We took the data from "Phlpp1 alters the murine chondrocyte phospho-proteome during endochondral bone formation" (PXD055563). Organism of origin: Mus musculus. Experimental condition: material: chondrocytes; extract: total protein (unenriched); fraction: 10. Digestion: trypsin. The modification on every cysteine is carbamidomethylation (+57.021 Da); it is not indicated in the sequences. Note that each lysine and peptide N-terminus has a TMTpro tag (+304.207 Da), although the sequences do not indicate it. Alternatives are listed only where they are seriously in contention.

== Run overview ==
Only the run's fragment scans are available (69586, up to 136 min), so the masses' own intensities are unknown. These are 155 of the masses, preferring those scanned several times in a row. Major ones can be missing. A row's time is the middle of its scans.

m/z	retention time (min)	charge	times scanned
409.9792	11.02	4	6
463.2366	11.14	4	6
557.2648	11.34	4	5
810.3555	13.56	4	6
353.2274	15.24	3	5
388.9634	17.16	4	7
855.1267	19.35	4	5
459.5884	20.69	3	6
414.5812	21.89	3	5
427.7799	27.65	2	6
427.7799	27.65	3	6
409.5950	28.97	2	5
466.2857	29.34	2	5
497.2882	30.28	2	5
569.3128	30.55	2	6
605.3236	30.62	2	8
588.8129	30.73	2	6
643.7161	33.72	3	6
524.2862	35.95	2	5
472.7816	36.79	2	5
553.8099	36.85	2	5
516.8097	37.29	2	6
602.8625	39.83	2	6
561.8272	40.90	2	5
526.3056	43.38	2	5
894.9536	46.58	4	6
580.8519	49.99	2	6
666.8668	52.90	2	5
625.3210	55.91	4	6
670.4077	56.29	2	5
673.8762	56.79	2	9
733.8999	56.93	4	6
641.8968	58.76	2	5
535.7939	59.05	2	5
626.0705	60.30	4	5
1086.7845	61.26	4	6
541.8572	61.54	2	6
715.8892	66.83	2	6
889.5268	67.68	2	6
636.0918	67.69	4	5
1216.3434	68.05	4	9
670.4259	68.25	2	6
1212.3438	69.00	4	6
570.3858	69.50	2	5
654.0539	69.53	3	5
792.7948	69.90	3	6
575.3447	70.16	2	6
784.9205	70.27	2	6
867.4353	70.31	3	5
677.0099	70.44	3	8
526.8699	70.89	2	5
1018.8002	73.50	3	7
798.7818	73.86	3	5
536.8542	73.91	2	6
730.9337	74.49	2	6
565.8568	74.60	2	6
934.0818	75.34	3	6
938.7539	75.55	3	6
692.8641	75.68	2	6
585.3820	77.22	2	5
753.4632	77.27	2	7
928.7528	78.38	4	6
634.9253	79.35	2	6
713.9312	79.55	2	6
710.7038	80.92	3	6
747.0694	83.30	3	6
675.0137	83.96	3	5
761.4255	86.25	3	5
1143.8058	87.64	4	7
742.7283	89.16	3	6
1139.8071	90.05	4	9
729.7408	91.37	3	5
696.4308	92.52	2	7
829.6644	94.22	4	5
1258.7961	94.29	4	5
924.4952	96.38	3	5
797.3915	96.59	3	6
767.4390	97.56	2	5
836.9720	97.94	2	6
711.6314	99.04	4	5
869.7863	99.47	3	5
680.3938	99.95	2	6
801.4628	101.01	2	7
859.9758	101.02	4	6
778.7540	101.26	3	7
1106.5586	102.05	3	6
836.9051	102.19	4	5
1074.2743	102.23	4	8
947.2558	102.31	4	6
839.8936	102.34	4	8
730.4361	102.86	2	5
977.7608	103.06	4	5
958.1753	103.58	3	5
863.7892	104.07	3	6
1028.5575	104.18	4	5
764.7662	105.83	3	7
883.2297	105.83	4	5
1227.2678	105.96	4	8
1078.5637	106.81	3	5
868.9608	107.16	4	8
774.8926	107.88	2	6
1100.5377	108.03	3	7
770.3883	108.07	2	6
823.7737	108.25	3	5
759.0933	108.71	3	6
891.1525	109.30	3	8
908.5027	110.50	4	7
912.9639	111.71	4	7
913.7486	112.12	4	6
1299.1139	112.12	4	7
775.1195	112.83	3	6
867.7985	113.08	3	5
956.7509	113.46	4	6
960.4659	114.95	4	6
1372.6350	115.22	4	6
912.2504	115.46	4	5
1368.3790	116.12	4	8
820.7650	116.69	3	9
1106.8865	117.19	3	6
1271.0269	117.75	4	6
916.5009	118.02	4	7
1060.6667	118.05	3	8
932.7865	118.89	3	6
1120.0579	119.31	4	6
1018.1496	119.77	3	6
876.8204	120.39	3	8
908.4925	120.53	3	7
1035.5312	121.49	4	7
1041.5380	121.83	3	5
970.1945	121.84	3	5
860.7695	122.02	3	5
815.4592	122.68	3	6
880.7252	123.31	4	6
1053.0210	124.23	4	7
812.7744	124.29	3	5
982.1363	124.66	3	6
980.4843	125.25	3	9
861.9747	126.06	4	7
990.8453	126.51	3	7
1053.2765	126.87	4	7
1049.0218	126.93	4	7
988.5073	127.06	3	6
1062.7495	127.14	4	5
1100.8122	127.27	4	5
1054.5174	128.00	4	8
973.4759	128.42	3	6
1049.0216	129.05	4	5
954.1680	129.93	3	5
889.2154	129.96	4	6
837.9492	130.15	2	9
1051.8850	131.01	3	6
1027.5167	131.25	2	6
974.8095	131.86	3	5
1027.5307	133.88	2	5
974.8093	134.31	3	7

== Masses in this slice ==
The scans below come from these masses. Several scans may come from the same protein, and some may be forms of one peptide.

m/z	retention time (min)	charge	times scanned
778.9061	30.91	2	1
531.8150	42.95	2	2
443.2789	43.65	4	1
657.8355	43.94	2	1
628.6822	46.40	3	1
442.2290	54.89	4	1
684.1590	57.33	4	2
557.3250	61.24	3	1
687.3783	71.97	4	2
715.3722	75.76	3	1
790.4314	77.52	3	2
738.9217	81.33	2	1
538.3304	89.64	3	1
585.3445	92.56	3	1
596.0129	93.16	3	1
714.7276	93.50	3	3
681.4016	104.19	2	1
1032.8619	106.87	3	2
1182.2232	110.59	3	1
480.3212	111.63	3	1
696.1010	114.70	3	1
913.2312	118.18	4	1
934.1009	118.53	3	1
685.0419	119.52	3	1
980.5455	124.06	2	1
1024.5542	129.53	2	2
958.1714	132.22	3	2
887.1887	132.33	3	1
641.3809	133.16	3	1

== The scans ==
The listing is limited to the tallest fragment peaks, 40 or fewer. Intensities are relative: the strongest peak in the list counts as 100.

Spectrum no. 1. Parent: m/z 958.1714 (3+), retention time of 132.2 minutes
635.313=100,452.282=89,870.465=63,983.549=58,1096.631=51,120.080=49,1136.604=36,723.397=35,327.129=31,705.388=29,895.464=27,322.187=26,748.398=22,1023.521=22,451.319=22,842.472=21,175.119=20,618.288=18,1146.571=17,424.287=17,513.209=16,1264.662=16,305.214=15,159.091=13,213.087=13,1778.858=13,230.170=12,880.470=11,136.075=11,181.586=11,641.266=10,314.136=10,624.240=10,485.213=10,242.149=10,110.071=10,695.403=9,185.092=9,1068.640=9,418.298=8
Best candidate: FPSSFLLPDNWQLQFIPSEFR [99%]
Protein: Alpha-1,2-mannosyltransferase ALG9 (Alg9, Q8VDI9)
Peak assignments: 635.313 is y5 | 452.282 is b1 | 870.465 is b5 | 983.549 is b6 | 1096.631 is b7 | 120.080 is imm(F) | 1136.604 is y9 | 723.397 is b4 | 327.129 is internal PDN | 705.388 is b4-18 | 895.464 is y7 | 322.187 is y2 | 748.398 is y6 | 1023.521 is y8 | 842.472 is a5 | 175.119 is y1 | 618.288 is y5-17 | 424.287 is a1 | 513.209 is internal PDNW | 1264.662 is y10 | 305.214 is whole tag | 159.091 is imm(W) | 213.087 is internal PD | 641.266 is internal PDNWQ | 314.136 is internal PSE | 242.149 is internal QL | 695.403 is a4 | 185.092 is internal PS | 1068.640 is a7

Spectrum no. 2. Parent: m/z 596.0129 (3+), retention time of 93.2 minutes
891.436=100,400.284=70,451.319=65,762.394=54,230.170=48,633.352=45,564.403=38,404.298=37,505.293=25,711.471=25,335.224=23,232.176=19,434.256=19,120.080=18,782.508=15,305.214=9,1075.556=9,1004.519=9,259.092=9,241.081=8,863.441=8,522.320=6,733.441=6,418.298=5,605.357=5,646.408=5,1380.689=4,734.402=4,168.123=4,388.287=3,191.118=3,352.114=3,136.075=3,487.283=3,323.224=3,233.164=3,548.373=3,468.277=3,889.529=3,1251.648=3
Best candidate: EAQEEIAFLK [99%]
Protein: Golgin B1 (Golgb1, E9QAH1)
Peak assignments: 891.436 is b5 | 451.319 is y1 | 762.394 is b4 | 633.352 is b3 | 564.403 is y2 | 505.293 is b2 | 711.471 is y3 | 434.256 is b1 | 120.080 is imm(F) | 782.508 is y4 | 305.214 is whole tag | 1075.556 is b7 | 1004.519 is b6 | 259.092 is internal EE | 241.081 is internal EE-18 | 863.441 is a5 | 605.357 is a3 | 734.402 is a4 | 487.283 is b2-18

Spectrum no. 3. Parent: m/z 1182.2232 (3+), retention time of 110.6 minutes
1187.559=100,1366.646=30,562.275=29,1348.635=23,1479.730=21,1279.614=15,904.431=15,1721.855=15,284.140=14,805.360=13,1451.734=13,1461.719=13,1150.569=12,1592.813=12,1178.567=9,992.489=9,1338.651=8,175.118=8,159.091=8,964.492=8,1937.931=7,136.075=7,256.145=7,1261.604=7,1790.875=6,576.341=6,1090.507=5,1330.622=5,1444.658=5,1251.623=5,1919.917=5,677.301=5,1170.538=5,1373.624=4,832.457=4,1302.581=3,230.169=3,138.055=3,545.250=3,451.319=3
Best candidate: RDAANCWTSLLESEYAADPWVQDQMQR [99%]
Protein: NudC domain-containing protein 2 (Nudcd2, Q9CQ48)
Peak assignments: 1187.559 is y9 | 1366.646 is b9 | 562.275 is y4 | 1348.635 is b9-18 | 1479.730 is b10 | 1279.614 is b8 | 904.431 is y7 | 1721.855 is b12 | 284.140 is internal PW | 805.360 is y6 | 1451.734 is a10 | 1461.719 is b10-18 | 1150.569 is a7 | 1592.813 is b11 | 1178.567 is b7 | 992.489 is b6 | 1338.651 is a9 | 175.118 is y1 | 159.091 is imm(W) | 964.492 is a6 | 1937.931 is b14 | 136.075 is imm(Y) | 256.145 is internal PW-28 | 1261.604 is b8-18 | 1790.875 is b13-18 | 576.341 is b2 | 1090.507 is y8 | 1444.658 is y12 | 1251.623 is a8 | 1919.917 is b14-18 | 677.301 is y5 | 1170.538 is y9-17 | 1373.624 is y11 | 832.457 is b5 | 1302.581 is y10 | 545.250 is y4-17

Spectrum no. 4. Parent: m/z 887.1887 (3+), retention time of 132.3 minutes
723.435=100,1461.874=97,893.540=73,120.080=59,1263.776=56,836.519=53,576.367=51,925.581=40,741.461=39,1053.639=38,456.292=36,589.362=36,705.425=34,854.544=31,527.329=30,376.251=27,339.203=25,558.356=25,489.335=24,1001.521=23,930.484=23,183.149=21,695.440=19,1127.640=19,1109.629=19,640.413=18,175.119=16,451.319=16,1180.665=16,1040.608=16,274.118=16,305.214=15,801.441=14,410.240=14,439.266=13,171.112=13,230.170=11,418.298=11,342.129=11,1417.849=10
Best candidate: ALSFLGFSAPTPIQALTLAPAIR [99%]
Protein: ATP-dependent RNA helicase DDX24 (Ddx24, Q9ESV0)
Peak assignments: 723.435 is b4 | 1461.874 is y14 | 893.540 is b6 | 120.080 is imm(F) | 1263.776 is y12 | 836.519 is b5 | 576.367 is b3 | 925.581 is y9 | 741.461 is y7 | 1053.639 is y10 | 456.292 is y4 | 705.425 is b4-18 | 854.544 is y8 | 527.329 is y5 | 376.251 is b1 | 339.203 is internal PIQ | 558.356 is b3-18 | 489.335 is b2 | 695.440 is a4 | 1127.640 is b8 | 1109.629 is b8-18 | 640.413 is y6 | 175.119 is y1 | 1180.665 is b9-18 | 1040.608 is b7 | 305.214 is whole tag | 410.240 is internal PIQA | 439.266 is y4-17 | 171.112 is internal LG

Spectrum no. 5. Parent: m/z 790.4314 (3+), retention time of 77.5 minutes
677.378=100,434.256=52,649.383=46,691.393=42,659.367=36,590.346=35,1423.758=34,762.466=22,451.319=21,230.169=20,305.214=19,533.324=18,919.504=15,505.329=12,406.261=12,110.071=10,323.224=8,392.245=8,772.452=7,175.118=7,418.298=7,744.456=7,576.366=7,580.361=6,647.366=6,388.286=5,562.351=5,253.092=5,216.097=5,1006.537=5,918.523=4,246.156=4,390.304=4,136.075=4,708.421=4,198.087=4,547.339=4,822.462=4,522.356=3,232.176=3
Best candidate: SLADVESQVSVQNQEK [99%]
Protein: Golgin B1 (Golgb1, E9QAH1)
Peak assignments: 691.393 is b4 | 451.319 is y1 | 305.214 is whole tag | 919.504 is b6 | 505.329 is b2 | 392.245 is b1 | 772.452 is b5-18 | 576.366 is b3 | 580.361 is y2 | 562.351 is y2-18 | 1006.537 is b7 | 708.421 is y3 | 822.462 is y4

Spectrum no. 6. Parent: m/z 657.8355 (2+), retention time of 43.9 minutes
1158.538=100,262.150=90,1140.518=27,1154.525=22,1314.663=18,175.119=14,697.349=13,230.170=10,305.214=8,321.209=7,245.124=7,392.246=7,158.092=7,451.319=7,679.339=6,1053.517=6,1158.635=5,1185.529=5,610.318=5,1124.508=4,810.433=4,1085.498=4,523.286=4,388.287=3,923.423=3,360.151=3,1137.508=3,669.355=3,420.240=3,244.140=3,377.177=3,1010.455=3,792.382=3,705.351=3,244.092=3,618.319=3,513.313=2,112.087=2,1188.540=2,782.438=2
Best candidate: SMSSLQDSR [99%]
Protein: Golgin B1 (Golgb1, E9QAH1)
Peak assignments: 262.150 is y2 | 1314.663 is prec | 175.119 is y1 | 697.349 is b4 | 305.214 is whole tag | 245.124 is y2-17 | 392.246 is b1 | 158.092 is y1-17 | 679.339 is b4-18 | 1053.517 is b7 | 610.318 is b3 | 810.433 is b5 | 523.286 is b2 | 923.423 is y8 | 360.151 is y3-17 | 669.355 is a4 | 244.140 is y2-18 | 377.177 is y3 | 792.382 is y7 | 705.351 is y6 | 244.092 is internal QD | 618.319 is y5 | 112.087 is imm(R-17) | 782.438 is a5

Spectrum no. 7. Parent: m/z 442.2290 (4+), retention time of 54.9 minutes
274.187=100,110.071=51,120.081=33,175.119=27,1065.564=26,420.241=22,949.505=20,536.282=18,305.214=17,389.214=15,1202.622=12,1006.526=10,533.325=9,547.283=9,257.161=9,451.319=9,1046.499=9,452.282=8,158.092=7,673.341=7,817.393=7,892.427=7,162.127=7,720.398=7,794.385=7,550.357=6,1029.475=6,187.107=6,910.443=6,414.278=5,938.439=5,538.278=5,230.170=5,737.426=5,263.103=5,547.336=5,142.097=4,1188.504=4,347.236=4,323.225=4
Best candidate: FERPDGSHFDVR [99%]
Protein: Polymerase delta-interacting protein 2 (Poldip2, Q91VA6)
Peak assignments: 274.187 is y2 | 110.071 is imm(H) | 120.081 is imm(F) | 175.119 is y1 | 949.505 is b5 | 536.282 is y4 | 305.214 is whole tag | 389.214 is y3 | 1006.526 is b6 | 547.283 is b7^2 | 257.161 is y2-17 | 452.282 is b1 | 158.092 is y1-17 | 673.341 is y5 | 817.393 is y7 | 720.398 is b3-17 | 1029.475 is y9 | 538.278 is b7-18^2 | 737.426 is b3 | 263.103 is internal FD

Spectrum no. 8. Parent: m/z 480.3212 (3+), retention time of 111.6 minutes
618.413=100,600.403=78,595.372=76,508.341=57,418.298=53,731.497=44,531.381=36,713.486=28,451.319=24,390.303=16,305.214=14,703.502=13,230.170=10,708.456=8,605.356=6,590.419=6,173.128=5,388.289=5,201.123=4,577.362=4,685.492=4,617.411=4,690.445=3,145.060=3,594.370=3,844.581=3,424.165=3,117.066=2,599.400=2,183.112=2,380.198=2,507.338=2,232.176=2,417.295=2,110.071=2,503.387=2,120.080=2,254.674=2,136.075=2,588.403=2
Best candidate: IISLLSGK [99%]
Protein: Golgin B1 (Golgb1, E9QAH1)
Peak assignments: 618.413 is b3 | 600.403 is b3-18 | 595.372 is y3 | 508.341 is y2 | 418.298 is b1 | 731.497 is b4 | 531.381 is b2 | 713.486 is b4-18 | 451.319 is y1 | 390.303 is a1 | 305.214 is whole tag | 703.502 is a4 | 708.456 is y4 | 590.419 is a3 | 173.128 is internal IS-28 | 201.123 is internal IS | 577.362 is y3-18 | 690.445 is y4-18 | 145.060 is internal SG | 844.581 is b5 | 117.066 is internal SG-28 | 183.112 is internal IS-18 | 503.387 is a2 | 254.674 is y2^2

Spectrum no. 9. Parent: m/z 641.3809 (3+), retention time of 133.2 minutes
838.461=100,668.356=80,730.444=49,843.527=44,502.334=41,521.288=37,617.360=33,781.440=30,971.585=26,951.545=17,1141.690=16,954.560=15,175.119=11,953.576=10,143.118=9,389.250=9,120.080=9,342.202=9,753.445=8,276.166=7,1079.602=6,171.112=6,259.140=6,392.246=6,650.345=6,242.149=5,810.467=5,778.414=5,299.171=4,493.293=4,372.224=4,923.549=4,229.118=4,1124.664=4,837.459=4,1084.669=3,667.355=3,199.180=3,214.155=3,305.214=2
Best candidate: SEFIGLQLLDILTR [99%]
Protein: Inverted formin-2 (Inf2, Q0GNC1)
Peak assignments: 838.461 is b5 | 668.356 is b3 | 730.444 is y6 | 843.527 is y7 | 502.334 is y4 | 521.288 is b2 | 617.360 is y5 | 781.440 is b4 | 971.585 is y8 | 951.545 is b6 | 1141.690 is y10 | 954.560 is y8-17 | 175.119 is y1 | 953.576 is y8-18 | 143.118 is internal IG-28 | 389.250 is y3 | 120.080 is imm(F) | 342.202 is internal LLD | 753.445 is a4 | 276.166 is y2 | 1079.602 is b7 | 171.112 is internal IG | 259.140 is y2-17 | 392.246 is b1 | 650.345 is b3-18 | 242.149 is internal LQ | 810.467 is a5 | 299.171 is internal GLQ | 493.293 is a2 | 372.224 is y3-17 | 923.549 is a6 | 229.118 is internal LD | 1124.664 is y10-17 | 1084.669 is y9 | 214.155 is internal LQ-28 | 305.214 is whole tag

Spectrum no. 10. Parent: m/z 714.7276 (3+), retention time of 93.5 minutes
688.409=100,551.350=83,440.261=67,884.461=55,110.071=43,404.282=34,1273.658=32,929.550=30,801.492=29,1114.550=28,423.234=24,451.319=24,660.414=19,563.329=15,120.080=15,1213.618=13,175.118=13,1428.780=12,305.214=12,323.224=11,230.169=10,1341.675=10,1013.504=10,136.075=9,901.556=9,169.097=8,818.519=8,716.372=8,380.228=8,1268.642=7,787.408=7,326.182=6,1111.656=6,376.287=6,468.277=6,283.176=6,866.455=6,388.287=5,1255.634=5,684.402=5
Best candidate: VFHLQVTEPAFEPPAR [99%]
Protein: Matrix remodeling-associated protein 8 (Mxra8, Q9DBV4)
Peak assignments: 688.409 is b3 | 551.350 is b2 | 440.261 is y4 | 884.461 is y8 | 110.071 is imm(H) | 404.282 is b1 | 929.550 is b5 | 801.492 is b4 | 1114.550 is y10 | 423.234 is y4-17 | 660.414 is a3 | 120.080 is imm(F) | 1213.618 is y11 | 175.118 is y1 | 305.214 is whole tag | 1341.675 is y12 | 1013.504 is y9 | 901.556 is a5 | 169.097 is internal PA | 716.372 is y6 | 787.408 is y7 | 326.182 is y3-17 | 1111.656 is b7-18 | 376.287 is a1 | 866.455 is y8-18

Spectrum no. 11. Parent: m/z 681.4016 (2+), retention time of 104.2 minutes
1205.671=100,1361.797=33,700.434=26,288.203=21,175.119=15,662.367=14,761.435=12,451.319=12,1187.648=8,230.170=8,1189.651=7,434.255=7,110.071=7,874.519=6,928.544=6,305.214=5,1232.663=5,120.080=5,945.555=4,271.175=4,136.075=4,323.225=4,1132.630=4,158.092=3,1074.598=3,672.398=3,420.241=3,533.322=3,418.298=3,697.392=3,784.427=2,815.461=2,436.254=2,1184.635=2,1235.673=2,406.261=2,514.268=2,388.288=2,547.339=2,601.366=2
Best candidate: ELDVLAELR [99%]
Protein: Golgin B1 (Golgb1, E9QAH1)
Peak assignments: 1361.797 is prec | 700.434 is y6 | 288.203 is y2 | 175.119 is y1 | 662.367 is b3 | 761.435 is b4 | 434.255 is b1 | 874.519 is b5 | 928.544 is y8 | 305.214 is whole tag | 945.555 is b6 | 271.175 is y2-17 | 158.092 is y1-17 | 1074.598 is b7 | 672.398 is prec-18^2 | 815.461 is y7 | 406.261 is a1 | 547.339 is b2 | 601.366 is y5

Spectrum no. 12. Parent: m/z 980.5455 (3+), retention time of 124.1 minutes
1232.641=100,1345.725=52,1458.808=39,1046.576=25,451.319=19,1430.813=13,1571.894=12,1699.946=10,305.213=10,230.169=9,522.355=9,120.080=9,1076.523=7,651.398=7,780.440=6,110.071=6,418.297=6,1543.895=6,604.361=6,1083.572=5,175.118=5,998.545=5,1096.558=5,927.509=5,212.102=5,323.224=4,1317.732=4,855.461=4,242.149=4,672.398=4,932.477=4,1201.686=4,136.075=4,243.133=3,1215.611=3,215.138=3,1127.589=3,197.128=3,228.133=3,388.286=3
Best candidate: LRDLEDADLLIQLEAFEEAK [99%]
Protein: Inverted formin-2 (Inf2, Q0GNC1)
Peak assignments: 1232.641 is b8 | 1345.725 is b9 | 1458.808 is b10 | 1046.576 is b6 | 451.319 is y1 | 1430.813 is a10 | 1571.894 is b11 | 1699.946 is b12 | 305.213 is whole tag | 522.355 is y2 | 120.080 is imm(F) | 651.398 is y3 | 780.440 is y4 | 418.297 is b1 | 1543.895 is a11 | 998.545 is y6 | 927.509 is y5 | 1317.732 is a9 | 242.149 is internal IQ | 672.398 is b3-17 | 243.133 is internal LE | 1215.611 is b8-17 | 215.138 is internal LE-28 | 1127.589 is y7

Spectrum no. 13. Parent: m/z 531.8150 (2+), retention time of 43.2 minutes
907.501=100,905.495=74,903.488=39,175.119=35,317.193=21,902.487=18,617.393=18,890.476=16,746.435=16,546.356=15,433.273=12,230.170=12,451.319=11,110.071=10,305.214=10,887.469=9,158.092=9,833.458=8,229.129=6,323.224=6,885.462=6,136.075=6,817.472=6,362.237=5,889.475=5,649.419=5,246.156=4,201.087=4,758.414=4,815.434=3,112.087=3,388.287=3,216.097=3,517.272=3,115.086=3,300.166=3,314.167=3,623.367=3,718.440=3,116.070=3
Best candidate: GALAEAAR [99%]
Protein: Proline-rich AKT1 substrate 1 (Akt1s1, Q9D1F4)
Peak assignments: 175.119 is y1 | 317.193 is y3 | 617.393 is b4 | 746.435 is b5 | 546.356 is b3 | 433.273 is b2 | 305.214 is whole tag | 158.092 is y1-17 | 229.129 is y2-17 | 817.472 is b6 | 362.237 is b1 | 246.156 is y2 | 112.087 is imm(R-17) | 517.272 is y5 | 300.166 is y3-17 | 718.440 is a5

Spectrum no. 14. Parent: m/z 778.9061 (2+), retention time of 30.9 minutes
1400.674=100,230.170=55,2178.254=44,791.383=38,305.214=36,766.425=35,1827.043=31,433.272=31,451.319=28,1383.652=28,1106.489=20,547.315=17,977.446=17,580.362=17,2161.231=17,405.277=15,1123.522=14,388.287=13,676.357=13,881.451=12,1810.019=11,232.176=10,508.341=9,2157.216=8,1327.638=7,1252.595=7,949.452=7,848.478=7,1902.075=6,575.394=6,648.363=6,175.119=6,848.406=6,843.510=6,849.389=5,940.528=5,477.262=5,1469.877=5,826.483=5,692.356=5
Best candidate: QNEDGEEK [99%]
Protein: ATP-dependent RNA helicase DDX24 (Ddx24, Q9ESV0)
Peak assignments: 791.383 is b4 | 305.214 is whole tag | 766.425 is y4 | 433.272 is b1 | 451.319 is y1 | 1106.489 is b7 | 547.315 is b2 | 977.446 is b6 | 580.362 is y2 | 405.277 is a1 | 676.357 is b3 | 881.451 is y5 | 949.452 is a6 | 648.363 is a3 | 848.406 is b5

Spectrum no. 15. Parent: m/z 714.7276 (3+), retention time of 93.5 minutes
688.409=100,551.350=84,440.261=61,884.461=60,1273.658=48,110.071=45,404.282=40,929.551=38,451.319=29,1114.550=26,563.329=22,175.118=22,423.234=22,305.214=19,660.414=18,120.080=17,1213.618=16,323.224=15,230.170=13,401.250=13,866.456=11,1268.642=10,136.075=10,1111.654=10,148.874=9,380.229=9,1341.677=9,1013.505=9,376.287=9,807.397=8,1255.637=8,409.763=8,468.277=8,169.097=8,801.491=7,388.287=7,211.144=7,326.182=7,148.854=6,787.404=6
Same precursor as scan 10 and at about the same time. Recurring here: that scan's y1, y4, y7, y8, y9, y10, y11 and y12.
Best candidate: VFHLQVTEPAFEPPAR [99%]
Protein: Matrix remodeling-associated protein 8 (Mxra8, Q9DBV4)
Peak assignments: 688.409 is b3 | 551.350 is b2 | 440.261 is y4 | 884.461 is y8 | 110.071 is imm(H) | 404.282 is b1 | 929.551 is b5 | 1114.550 is y10 | 175.118 is y1 | 423.234 is y4-17 | 305.214 is whole tag | 660.414 is a3 | 120.080 is imm(F) | 1213.618 is y11 | 401.250 is b4^2 | 866.456 is y8-18 | 1111.654 is b7-18 | 1341.677 is y12 | 1013.505 is y9 | 376.287 is a1 | 169.097 is internal PA | 801.491 is b4 | 326.182 is y3-17 | 787.404 is y7

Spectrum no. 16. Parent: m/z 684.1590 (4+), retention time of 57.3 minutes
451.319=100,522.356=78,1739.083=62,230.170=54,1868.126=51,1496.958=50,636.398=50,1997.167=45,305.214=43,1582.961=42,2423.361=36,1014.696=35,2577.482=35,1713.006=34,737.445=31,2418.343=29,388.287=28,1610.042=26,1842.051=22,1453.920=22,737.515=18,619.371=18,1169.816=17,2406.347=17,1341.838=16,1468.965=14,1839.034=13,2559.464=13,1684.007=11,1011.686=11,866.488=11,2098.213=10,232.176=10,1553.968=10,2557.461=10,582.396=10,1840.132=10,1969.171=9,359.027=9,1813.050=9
Best candidate: KKPTELEEETNAK [99%]
Protein: Golgin B1 (Golgb1, E9QAH1)
Peak assignments: 451.319 is y1 | 522.356 is y2 | 1739.083 is b7 | 1868.126 is b8 | 1496.958 is b5 | 636.398 is y3 | 1997.167 is b9 | 305.214 is whole tag | 737.445 is y4 | 1610.042 is b6 | 737.515 is b1 | 619.371 is y3-17 | 1169.816 is b2 | 1468.965 is a5 | 866.488 is y5 | 2098.213 is b10 | 1840.132 is a8 | 1969.171 is a9

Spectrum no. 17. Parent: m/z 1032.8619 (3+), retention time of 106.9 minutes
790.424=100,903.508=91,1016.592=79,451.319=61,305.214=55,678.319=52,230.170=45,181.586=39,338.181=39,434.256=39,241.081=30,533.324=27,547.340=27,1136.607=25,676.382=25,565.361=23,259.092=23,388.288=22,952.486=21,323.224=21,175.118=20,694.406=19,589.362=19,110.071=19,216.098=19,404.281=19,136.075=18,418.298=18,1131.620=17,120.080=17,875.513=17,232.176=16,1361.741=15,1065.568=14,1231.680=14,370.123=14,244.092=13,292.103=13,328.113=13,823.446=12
Best candidate: ELENLLSQEEEENVALEEENK [99%]
Protein: Golgin B1 (Golgb1, E9QAH1)
Peak assignments: 790.424 is b4 | 903.508 is b5 | 1016.592 is b6 | 451.319 is y1 | 305.214 is whole tag | 434.256 is b1 | 241.081 is internal EE-18 | 547.340 is b2 | 1136.607 is y7 | 676.382 is b3 | 565.361 is y2 | 259.092 is internal EE | 952.486 is y5 | 694.406 is y3 | 216.098 is internal SQ | 875.513 is a5 | 1065.568 is y6 | 1231.680 is b8 | 244.092 is internal EN | 823.446 is y4

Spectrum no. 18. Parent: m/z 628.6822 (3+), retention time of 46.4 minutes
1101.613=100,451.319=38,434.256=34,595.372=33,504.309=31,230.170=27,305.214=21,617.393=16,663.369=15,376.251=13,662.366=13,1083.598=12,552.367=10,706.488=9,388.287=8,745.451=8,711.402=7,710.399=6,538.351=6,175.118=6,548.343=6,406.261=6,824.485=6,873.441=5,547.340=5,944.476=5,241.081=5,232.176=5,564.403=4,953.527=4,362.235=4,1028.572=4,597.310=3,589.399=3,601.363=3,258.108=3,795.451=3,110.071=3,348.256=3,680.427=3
Best candidate: AQLQESQDQTK [99%]
Protein: Golgin B1 (Golgb1, E9QAH1)
Peak assignments: 451.319 is y1 | 504.309 is b2 | 305.214 is whole tag | 617.393 is b3 | 376.251 is b1 | 552.367 is y2 | 745.451 is b4 | 589.399 is a3 | 795.451 is y4 | 348.256 is a1 | 680.427 is y3

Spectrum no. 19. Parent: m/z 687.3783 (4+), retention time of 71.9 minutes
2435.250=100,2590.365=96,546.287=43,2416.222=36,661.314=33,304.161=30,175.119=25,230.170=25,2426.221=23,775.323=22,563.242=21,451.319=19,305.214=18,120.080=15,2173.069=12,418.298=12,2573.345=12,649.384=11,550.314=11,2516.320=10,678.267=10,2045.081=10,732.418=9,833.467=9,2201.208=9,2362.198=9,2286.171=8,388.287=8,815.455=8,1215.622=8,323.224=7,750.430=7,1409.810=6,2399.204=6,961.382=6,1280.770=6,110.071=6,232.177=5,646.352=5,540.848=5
Best candidate: LKETAEEEKDDLEER [99%]
Protein: Golgin B1 (Golgb1, E9QAH1)
Peak assignments: 546.287 is y4 | 661.314 is y5 | 304.161 is y2 | 175.119 is y1 | 305.214 is whole tag | 418.298 is b1 | 2201.208 is b11 | 1409.810 is b7 | 1280.770 is b6 | 540.848 is b4^2

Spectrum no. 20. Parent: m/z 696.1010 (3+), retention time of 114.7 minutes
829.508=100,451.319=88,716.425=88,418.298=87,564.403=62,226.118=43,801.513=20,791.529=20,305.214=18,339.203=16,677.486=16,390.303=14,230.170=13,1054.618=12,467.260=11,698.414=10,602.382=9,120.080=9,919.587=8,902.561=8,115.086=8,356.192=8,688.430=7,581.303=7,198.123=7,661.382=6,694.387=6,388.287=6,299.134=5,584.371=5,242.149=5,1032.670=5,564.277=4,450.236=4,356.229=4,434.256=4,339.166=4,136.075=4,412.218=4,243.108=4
Best candidate: LPSNLPQLQNLIK [99%]
Protein: Protein SDA1 homolog (Sdad1, Q80UZ2)
Peak assignments: 829.508 is b5 | 451.319 is y1 | 716.425 is b4 | 418.298 is b1 | 564.403 is y2 | 226.118 is internal PQ | 801.513 is a5 | 791.529 is y4 | 305.214 is whole tag | 339.203 is internal LPQ | 677.486 is y3 | 390.303 is a1 | 1054.618 is b7 | 467.260 is internal PQLQ | 698.414 is b4-18 | 602.382 is b3 | 919.587 is y5 | 902.561 is y5-17 | 356.192 is internal LQN | 688.430 is a4 | 581.303 is internal PQLQN | 198.123 is internal PQ-28 | 694.387 is internal PQLQNL | 299.134 is internal PSN | 584.371 is b3-18 | 242.149 is internal QL | 1032.670 is y6 | 412.218 is internal PSNL | 243.108 is internal QN

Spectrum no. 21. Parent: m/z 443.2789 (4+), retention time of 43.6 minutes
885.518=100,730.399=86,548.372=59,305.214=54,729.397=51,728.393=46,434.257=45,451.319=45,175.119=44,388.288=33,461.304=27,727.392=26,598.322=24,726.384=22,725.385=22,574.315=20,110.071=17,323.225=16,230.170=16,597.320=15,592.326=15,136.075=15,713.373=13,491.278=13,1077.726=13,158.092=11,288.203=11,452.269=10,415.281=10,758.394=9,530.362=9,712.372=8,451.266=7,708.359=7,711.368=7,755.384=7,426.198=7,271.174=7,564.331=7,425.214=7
Best candidate: EGTTPKPK [99%]
Protein: Large ribosomal subunit protein eL37 (Rpl37, Q9D823)
Peak assignments: 548.372 is y2 | 305.214 is whole tag | 434.257 is b1 | 451.319 is y1 | 574.315 is b3-18 | 592.326 is b3 | 491.278 is b2 | 1077.726 is y4 | 530.362 is y2-18 | 564.331 is a3

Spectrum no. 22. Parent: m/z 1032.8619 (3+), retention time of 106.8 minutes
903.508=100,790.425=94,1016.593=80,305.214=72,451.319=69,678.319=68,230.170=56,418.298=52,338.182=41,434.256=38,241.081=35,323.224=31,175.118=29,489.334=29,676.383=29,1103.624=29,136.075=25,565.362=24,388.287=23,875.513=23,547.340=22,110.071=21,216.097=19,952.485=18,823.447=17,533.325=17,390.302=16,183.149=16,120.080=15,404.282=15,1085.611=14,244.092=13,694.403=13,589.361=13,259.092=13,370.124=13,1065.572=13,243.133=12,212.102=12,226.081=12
The same precursor as scan 17 and at about the same time. Shared peaks include that scan's b5, b6, y1, y2, y3, y4, y5 and y6.
Best candidate: ELENLLSQEEEENVALEEENK [99%]
Protein: Golgin B1 (Golgb1, E9QAH1)
Peak assignments: 903.508 is b5 | 790.425 is b4 | 1016.593 is b6 | 305.214 is whole tag | 451.319 is y1 | 434.256 is b1 | 241.081 is internal EE-18 | 676.383 is b3 | 1103.624 is b7 | 565.362 is y2 | 875.513 is a5 | 547.340 is b2 | 216.097 is internal SQ | 952.485 is y5 | 823.447 is y4 | 1085.611 is b7-18 | 244.092 is internal EN | 694.403 is y3 | 259.092 is internal EE | 1065.572 is y6 | 243.133 is internal LE | 226.081 is internal EN-18

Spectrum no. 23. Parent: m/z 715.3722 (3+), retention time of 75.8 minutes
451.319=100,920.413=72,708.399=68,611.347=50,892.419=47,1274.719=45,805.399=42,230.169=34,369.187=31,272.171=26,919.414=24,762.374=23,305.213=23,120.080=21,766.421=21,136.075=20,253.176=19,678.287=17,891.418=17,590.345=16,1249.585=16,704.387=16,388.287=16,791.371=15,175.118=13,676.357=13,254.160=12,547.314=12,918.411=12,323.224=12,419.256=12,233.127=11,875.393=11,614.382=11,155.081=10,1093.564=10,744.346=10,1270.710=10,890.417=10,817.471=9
Best candidate: NQEEFVPDSDDIK [99%]
Protein: Inverted formin-2 (Inf2, Q0GNC1)
Peak assignments: 451.319 is y1 | 805.399 is b4 | 305.213 is whole tag | 120.080 is imm(F) | 676.357 is b3 | 547.314 is b2 | 419.256 is b1 | 1093.564 is y7

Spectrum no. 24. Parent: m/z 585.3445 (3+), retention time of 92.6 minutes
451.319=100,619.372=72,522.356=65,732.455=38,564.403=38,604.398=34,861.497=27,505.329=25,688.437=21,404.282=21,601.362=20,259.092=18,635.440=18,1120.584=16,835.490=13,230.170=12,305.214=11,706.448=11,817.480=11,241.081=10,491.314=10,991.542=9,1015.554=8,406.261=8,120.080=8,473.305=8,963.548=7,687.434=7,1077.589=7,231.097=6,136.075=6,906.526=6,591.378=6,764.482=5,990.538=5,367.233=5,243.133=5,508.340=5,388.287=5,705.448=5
Best candidate: VSQLEEELAK [99%]
Protein: Golgin B1 (Golgb1, E9QAH1)
Peak assignments: 451.319 is y1 | 619.372 is b3 | 522.356 is y2 | 732.455 is b4 | 861.497 is b5 | 505.329 is y2-17 | 404.282 is b1 | 601.362 is b3-18 | 259.092 is internal EE | 635.440 is y3 | 305.214 is whole tag | 241.081 is internal EE-18 | 491.314 is b2 | 473.305 is b2-18 | 231.097 is internal EE-28 | 591.378 is a3 | 764.482 is y4 | 990.538 is b6 | 243.133 is internal LE

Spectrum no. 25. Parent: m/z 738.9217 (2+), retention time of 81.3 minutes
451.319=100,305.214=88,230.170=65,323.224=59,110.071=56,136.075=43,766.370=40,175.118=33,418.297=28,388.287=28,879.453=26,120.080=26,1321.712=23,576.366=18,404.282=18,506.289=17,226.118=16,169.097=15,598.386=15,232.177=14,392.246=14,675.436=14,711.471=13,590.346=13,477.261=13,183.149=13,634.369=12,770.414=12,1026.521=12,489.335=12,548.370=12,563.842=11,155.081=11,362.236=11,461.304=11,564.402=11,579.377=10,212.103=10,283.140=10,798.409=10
Best candidate: SNMEIFK [99%]
Protein: Protein SDA1 homolog (Sdad1, Q80UZ2)
Peak assignments: 451.319 is y1 | 305.214 is whole tag | 766.370 is b4 | 879.453 is b5 | 120.080 is imm(F) | 506.289 is b2 | 598.386 is y2 | 392.246 is b1 | 711.471 is y3 | 1026.521 is b6

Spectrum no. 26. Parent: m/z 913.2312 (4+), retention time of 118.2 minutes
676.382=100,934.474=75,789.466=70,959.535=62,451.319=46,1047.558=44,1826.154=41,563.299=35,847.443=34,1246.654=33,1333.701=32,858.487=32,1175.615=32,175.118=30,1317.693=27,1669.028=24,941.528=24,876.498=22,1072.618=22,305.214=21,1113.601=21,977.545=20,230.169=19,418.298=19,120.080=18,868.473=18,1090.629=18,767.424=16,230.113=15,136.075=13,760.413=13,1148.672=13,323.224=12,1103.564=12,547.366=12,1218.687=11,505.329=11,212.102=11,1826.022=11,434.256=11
Best candidate: EELISTLQTQLSQTQAEQAAQLSSMQQVVR [99%]
Protein: a variant or close relative of Golgin B1 (Golgb1, E9QAH1)
Peak assignments: 676.382 is b3 | 934.474 is y8 | 789.466 is b4 | 959.535 is b6-18 | 1047.558 is y9 | 563.299 is b2 | 847.443 is y7 | 1246.654 is y11 | 858.487 is b5-18 | 1175.615 is y10 | 175.118 is y1 | 1317.693 is y12 | 876.498 is b5 | 1072.618 is b7-18 | 305.214 is whole tag | 977.545 is b6 | 1090.629 is b7 | 230.113 is internal QT | 760.413 is y6 | 1218.687 is b8 | 212.102 is internal QT-18 | 434.256 is b1

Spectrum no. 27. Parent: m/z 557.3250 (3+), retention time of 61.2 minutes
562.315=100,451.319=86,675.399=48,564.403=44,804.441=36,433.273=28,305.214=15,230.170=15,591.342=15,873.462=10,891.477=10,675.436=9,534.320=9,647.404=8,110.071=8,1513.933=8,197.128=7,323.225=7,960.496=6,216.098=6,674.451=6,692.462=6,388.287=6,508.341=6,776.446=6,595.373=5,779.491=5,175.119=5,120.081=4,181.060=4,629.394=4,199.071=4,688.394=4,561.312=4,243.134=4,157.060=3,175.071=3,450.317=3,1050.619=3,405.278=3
Best candidate: QELESSQLK [99%]
Protein: Golgin B1 (Golgb1, E9QAH1)
Peak assignments: 562.315 is b2 | 451.319 is y1 | 675.399 is b3 | 564.403 is y2 | 804.441 is b4 | 433.273 is b1 | 305.214 is whole tag | 873.462 is b5-18 | 891.477 is b5 | 675.436 is y3-17 | 534.320 is a2 | 647.404 is a3 | 960.496 is b6-18 | 216.098 is internal SQ | 674.451 is y3-18 | 692.462 is y3 | 776.446 is a4 | 779.491 is y4 | 243.134 is internal EL | 157.060 is internal SS-18 | 175.071 is internal SS | 405.278 is a1

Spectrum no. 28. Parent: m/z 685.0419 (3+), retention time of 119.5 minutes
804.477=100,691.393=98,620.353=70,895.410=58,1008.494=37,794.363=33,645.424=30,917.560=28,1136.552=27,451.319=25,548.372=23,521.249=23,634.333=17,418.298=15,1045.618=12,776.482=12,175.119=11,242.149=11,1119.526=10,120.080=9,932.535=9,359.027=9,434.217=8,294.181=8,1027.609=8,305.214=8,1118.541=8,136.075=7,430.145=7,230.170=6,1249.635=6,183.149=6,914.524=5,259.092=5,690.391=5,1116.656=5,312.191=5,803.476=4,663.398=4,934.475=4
Best candidate: ISDALLQLTCISCVR [99%]
Protein: Inverted formin-2 (Inf2, Q0GNC1)
Peak assignments: 804.477 is b5 | 691.393 is b4 | 620.353 is b3 | 895.410 is y7 | 1008.494 is y8 | 794.363 is y6 | 917.560 is b6 | 1136.552 is y9 | 521.249 is y4 | 634.333 is y5 | 418.298 is b1 | 1045.618 is b7 | 776.482 is a5 | 175.119 is y1 | 242.149 is internal LQ | 1119.526 is y9-17 | 434.217 is y3 | 1027.609 is b7-18 | 305.214 is whole tag | 1118.541 is y9-18 | 1249.635 is y10 | 663.398 is a4

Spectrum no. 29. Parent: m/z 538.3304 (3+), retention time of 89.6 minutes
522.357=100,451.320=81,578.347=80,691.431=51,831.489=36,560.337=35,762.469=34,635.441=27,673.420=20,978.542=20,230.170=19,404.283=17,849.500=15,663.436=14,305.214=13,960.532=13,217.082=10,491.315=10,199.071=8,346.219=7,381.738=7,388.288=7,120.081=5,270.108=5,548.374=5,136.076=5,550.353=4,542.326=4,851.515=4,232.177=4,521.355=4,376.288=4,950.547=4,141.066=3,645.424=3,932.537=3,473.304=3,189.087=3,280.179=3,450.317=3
Best candidate: VSSIASELAK [99%]
Protein: Golgin B1 (Golgb1, E9QAH1)
Peak assignments: 522.357 is y2 | 451.320 is y1 | 578.347 is b3 | 691.431 is b4 | 831.489 is b6-18 | 560.337 is b3-18 | 762.469 is b5 | 635.441 is y3 | 673.420 is b4-18 | 978.542 is b7 | 404.283 is b1 | 849.500 is b6 | 663.436 is a4 | 305.214 is whole tag | 960.532 is b7-18 | 217.082 is internal SE | 491.315 is b2 | 199.071 is internal SE-18 | 550.353 is a3 | 851.515 is y5 | 376.288 is a1 | 950.547 is a7 | 473.304 is b2-18 | 189.087 is internal SE-28

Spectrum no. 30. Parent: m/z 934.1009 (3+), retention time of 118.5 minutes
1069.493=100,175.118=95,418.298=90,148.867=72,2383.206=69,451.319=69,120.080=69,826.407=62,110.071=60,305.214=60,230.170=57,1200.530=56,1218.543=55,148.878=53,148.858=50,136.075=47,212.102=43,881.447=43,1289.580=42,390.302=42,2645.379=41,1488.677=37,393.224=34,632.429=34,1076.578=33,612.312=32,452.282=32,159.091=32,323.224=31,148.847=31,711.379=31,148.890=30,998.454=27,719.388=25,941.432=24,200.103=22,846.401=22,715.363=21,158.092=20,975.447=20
Best candidate: FCVDNGAMIAQAGWEMFQAGHR [90%]
Protein: tRNA N6-adenosine threonylcarbamoyltransferase (Osgep, Q8BWU5)
Peak assignments: 175.118 is y1 | 120.080 is imm(F) | 826.407 is b4 | 110.071 is imm(H) | 305.214 is whole tag | 1200.530 is y10-18 | 1218.543 is y10 | 1289.580 is y11 | 1488.677 is y13 | 612.312 is b2 | 452.282 is b1 | 159.091 is imm(W) | 711.379 is b3 | 846.401 is y7 | 715.363 is y6 | 158.092 is y1-17 | 975.447 is y8

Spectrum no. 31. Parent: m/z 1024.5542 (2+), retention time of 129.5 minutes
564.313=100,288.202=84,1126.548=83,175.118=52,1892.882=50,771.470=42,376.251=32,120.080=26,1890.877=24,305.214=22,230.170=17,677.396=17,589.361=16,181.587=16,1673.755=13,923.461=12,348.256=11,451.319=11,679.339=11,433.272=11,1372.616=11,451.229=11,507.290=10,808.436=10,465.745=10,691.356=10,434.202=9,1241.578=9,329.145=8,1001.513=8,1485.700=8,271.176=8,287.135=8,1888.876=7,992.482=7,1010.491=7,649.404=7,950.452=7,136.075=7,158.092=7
Best candidate: QEEVCVIDALLADIR [90%]
Protein: Inverted formin-2 (Inf2, Q0GNC1)
Peak assignments: 288.202 is y2 | 175.118 is y1 | 771.470 is y7 | 305.214 is whole tag | 433.272 is b1 | 691.356 is b3 | 271.176 is y2-17 | 950.452 is b5 | 158.092 is y1-17

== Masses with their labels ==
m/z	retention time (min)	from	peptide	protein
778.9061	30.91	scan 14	QNEDGEEK	Ddx24
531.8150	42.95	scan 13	GALAEAAR	Akt1s1
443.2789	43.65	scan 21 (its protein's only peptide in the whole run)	EGTTPKPK	Rpl37 (rests on one peptide)
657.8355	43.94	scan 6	SMSSLQDSR	Golgb1
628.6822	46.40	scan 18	AQLQESQDQTK	Golgb1
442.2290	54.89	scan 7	FERPDGSHFDVR	Poldip2
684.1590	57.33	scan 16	KKPTELEEETNAK	Golgb1
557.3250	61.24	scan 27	QELESSQLK	Golgb1
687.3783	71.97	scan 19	LKETAEEEKDDLEER	Golgb1
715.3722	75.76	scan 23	NQEEFVPDSDDIK	Inf2
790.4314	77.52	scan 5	SLADVESQVSVQNQEK	Golgb1
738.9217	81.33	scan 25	SNMEIFK	Sdad1
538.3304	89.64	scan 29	VSSIASELAK	Golgb1
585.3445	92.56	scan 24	VSQLEEELAK	Golgb1
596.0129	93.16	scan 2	EAQEEIAFLK	Golgb1
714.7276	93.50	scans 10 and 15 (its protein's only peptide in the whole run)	VFHLQVTEPAFEPPAR	Mxra8 (rests on one peptide)
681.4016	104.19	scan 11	ELDVLAELR	Golgb1
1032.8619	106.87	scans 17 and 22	ELENLLSQEEEENVALEEENK	Golgb1
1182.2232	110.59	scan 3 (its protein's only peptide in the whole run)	RDAANCWTSLLESEYAADPWVQDQMQR	Nudcd2 (rests on one peptide)
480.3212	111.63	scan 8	IISLLSGK	Golgb1
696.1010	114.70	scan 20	LPSNLPQLQNLIK	Sdad1
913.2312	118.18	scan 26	EELISTLQTQLSQTQAEQAAQLSSMQQVVR	a variant or close relative of Golgb1
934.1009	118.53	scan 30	FCVDNGAMIAQAGWEMFQAGHR	Osgep
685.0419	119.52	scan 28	ISDALLQLTCISCVR	Inf2
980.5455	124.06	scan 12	LRDLEDADLLIQLEAFEEAK	Inf2
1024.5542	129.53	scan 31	QEEVCVIDALLADIR	Inf2
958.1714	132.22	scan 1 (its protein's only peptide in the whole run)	FPSSFLLPDNWQLQFIPSEFR	Alg9 (rests on one peptide)
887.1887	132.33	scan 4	ALSFLGFSAPTPIQALTLAPAIR	Ddx24
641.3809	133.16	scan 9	SEFIGLQLLDILTR	Inf2

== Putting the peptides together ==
- Scans 2, 5, 6, 8, 11, 16, 17, 18, 19, 22, 24, 26, 27 and 29: 13 peptides of Golgin B1 (Golgb1, E9QAH1) or of its close relatives.
- Scans 4 and 14: 2 peptides of ATP-dependent RNA helicase DDX24 (Ddx24, Q9ESV0). These scans cover residues 207-229 and 353-360 of its 857 residues.
- Scans 9, 12, 23, 28 and 31: 5 peptides of Inverted formin-2 (Inf2, Q0GNC1). These scans cover residues 92-106, 219-252, 1000-1014 and 1253-1265 of its 1273 residues.
- Scans 20 and 25: 2 peptides of Protein SDA1 homolog (Sdad1, Q80UZ2). These scans cover residues 9-21 and 40-46 of its 687 residues.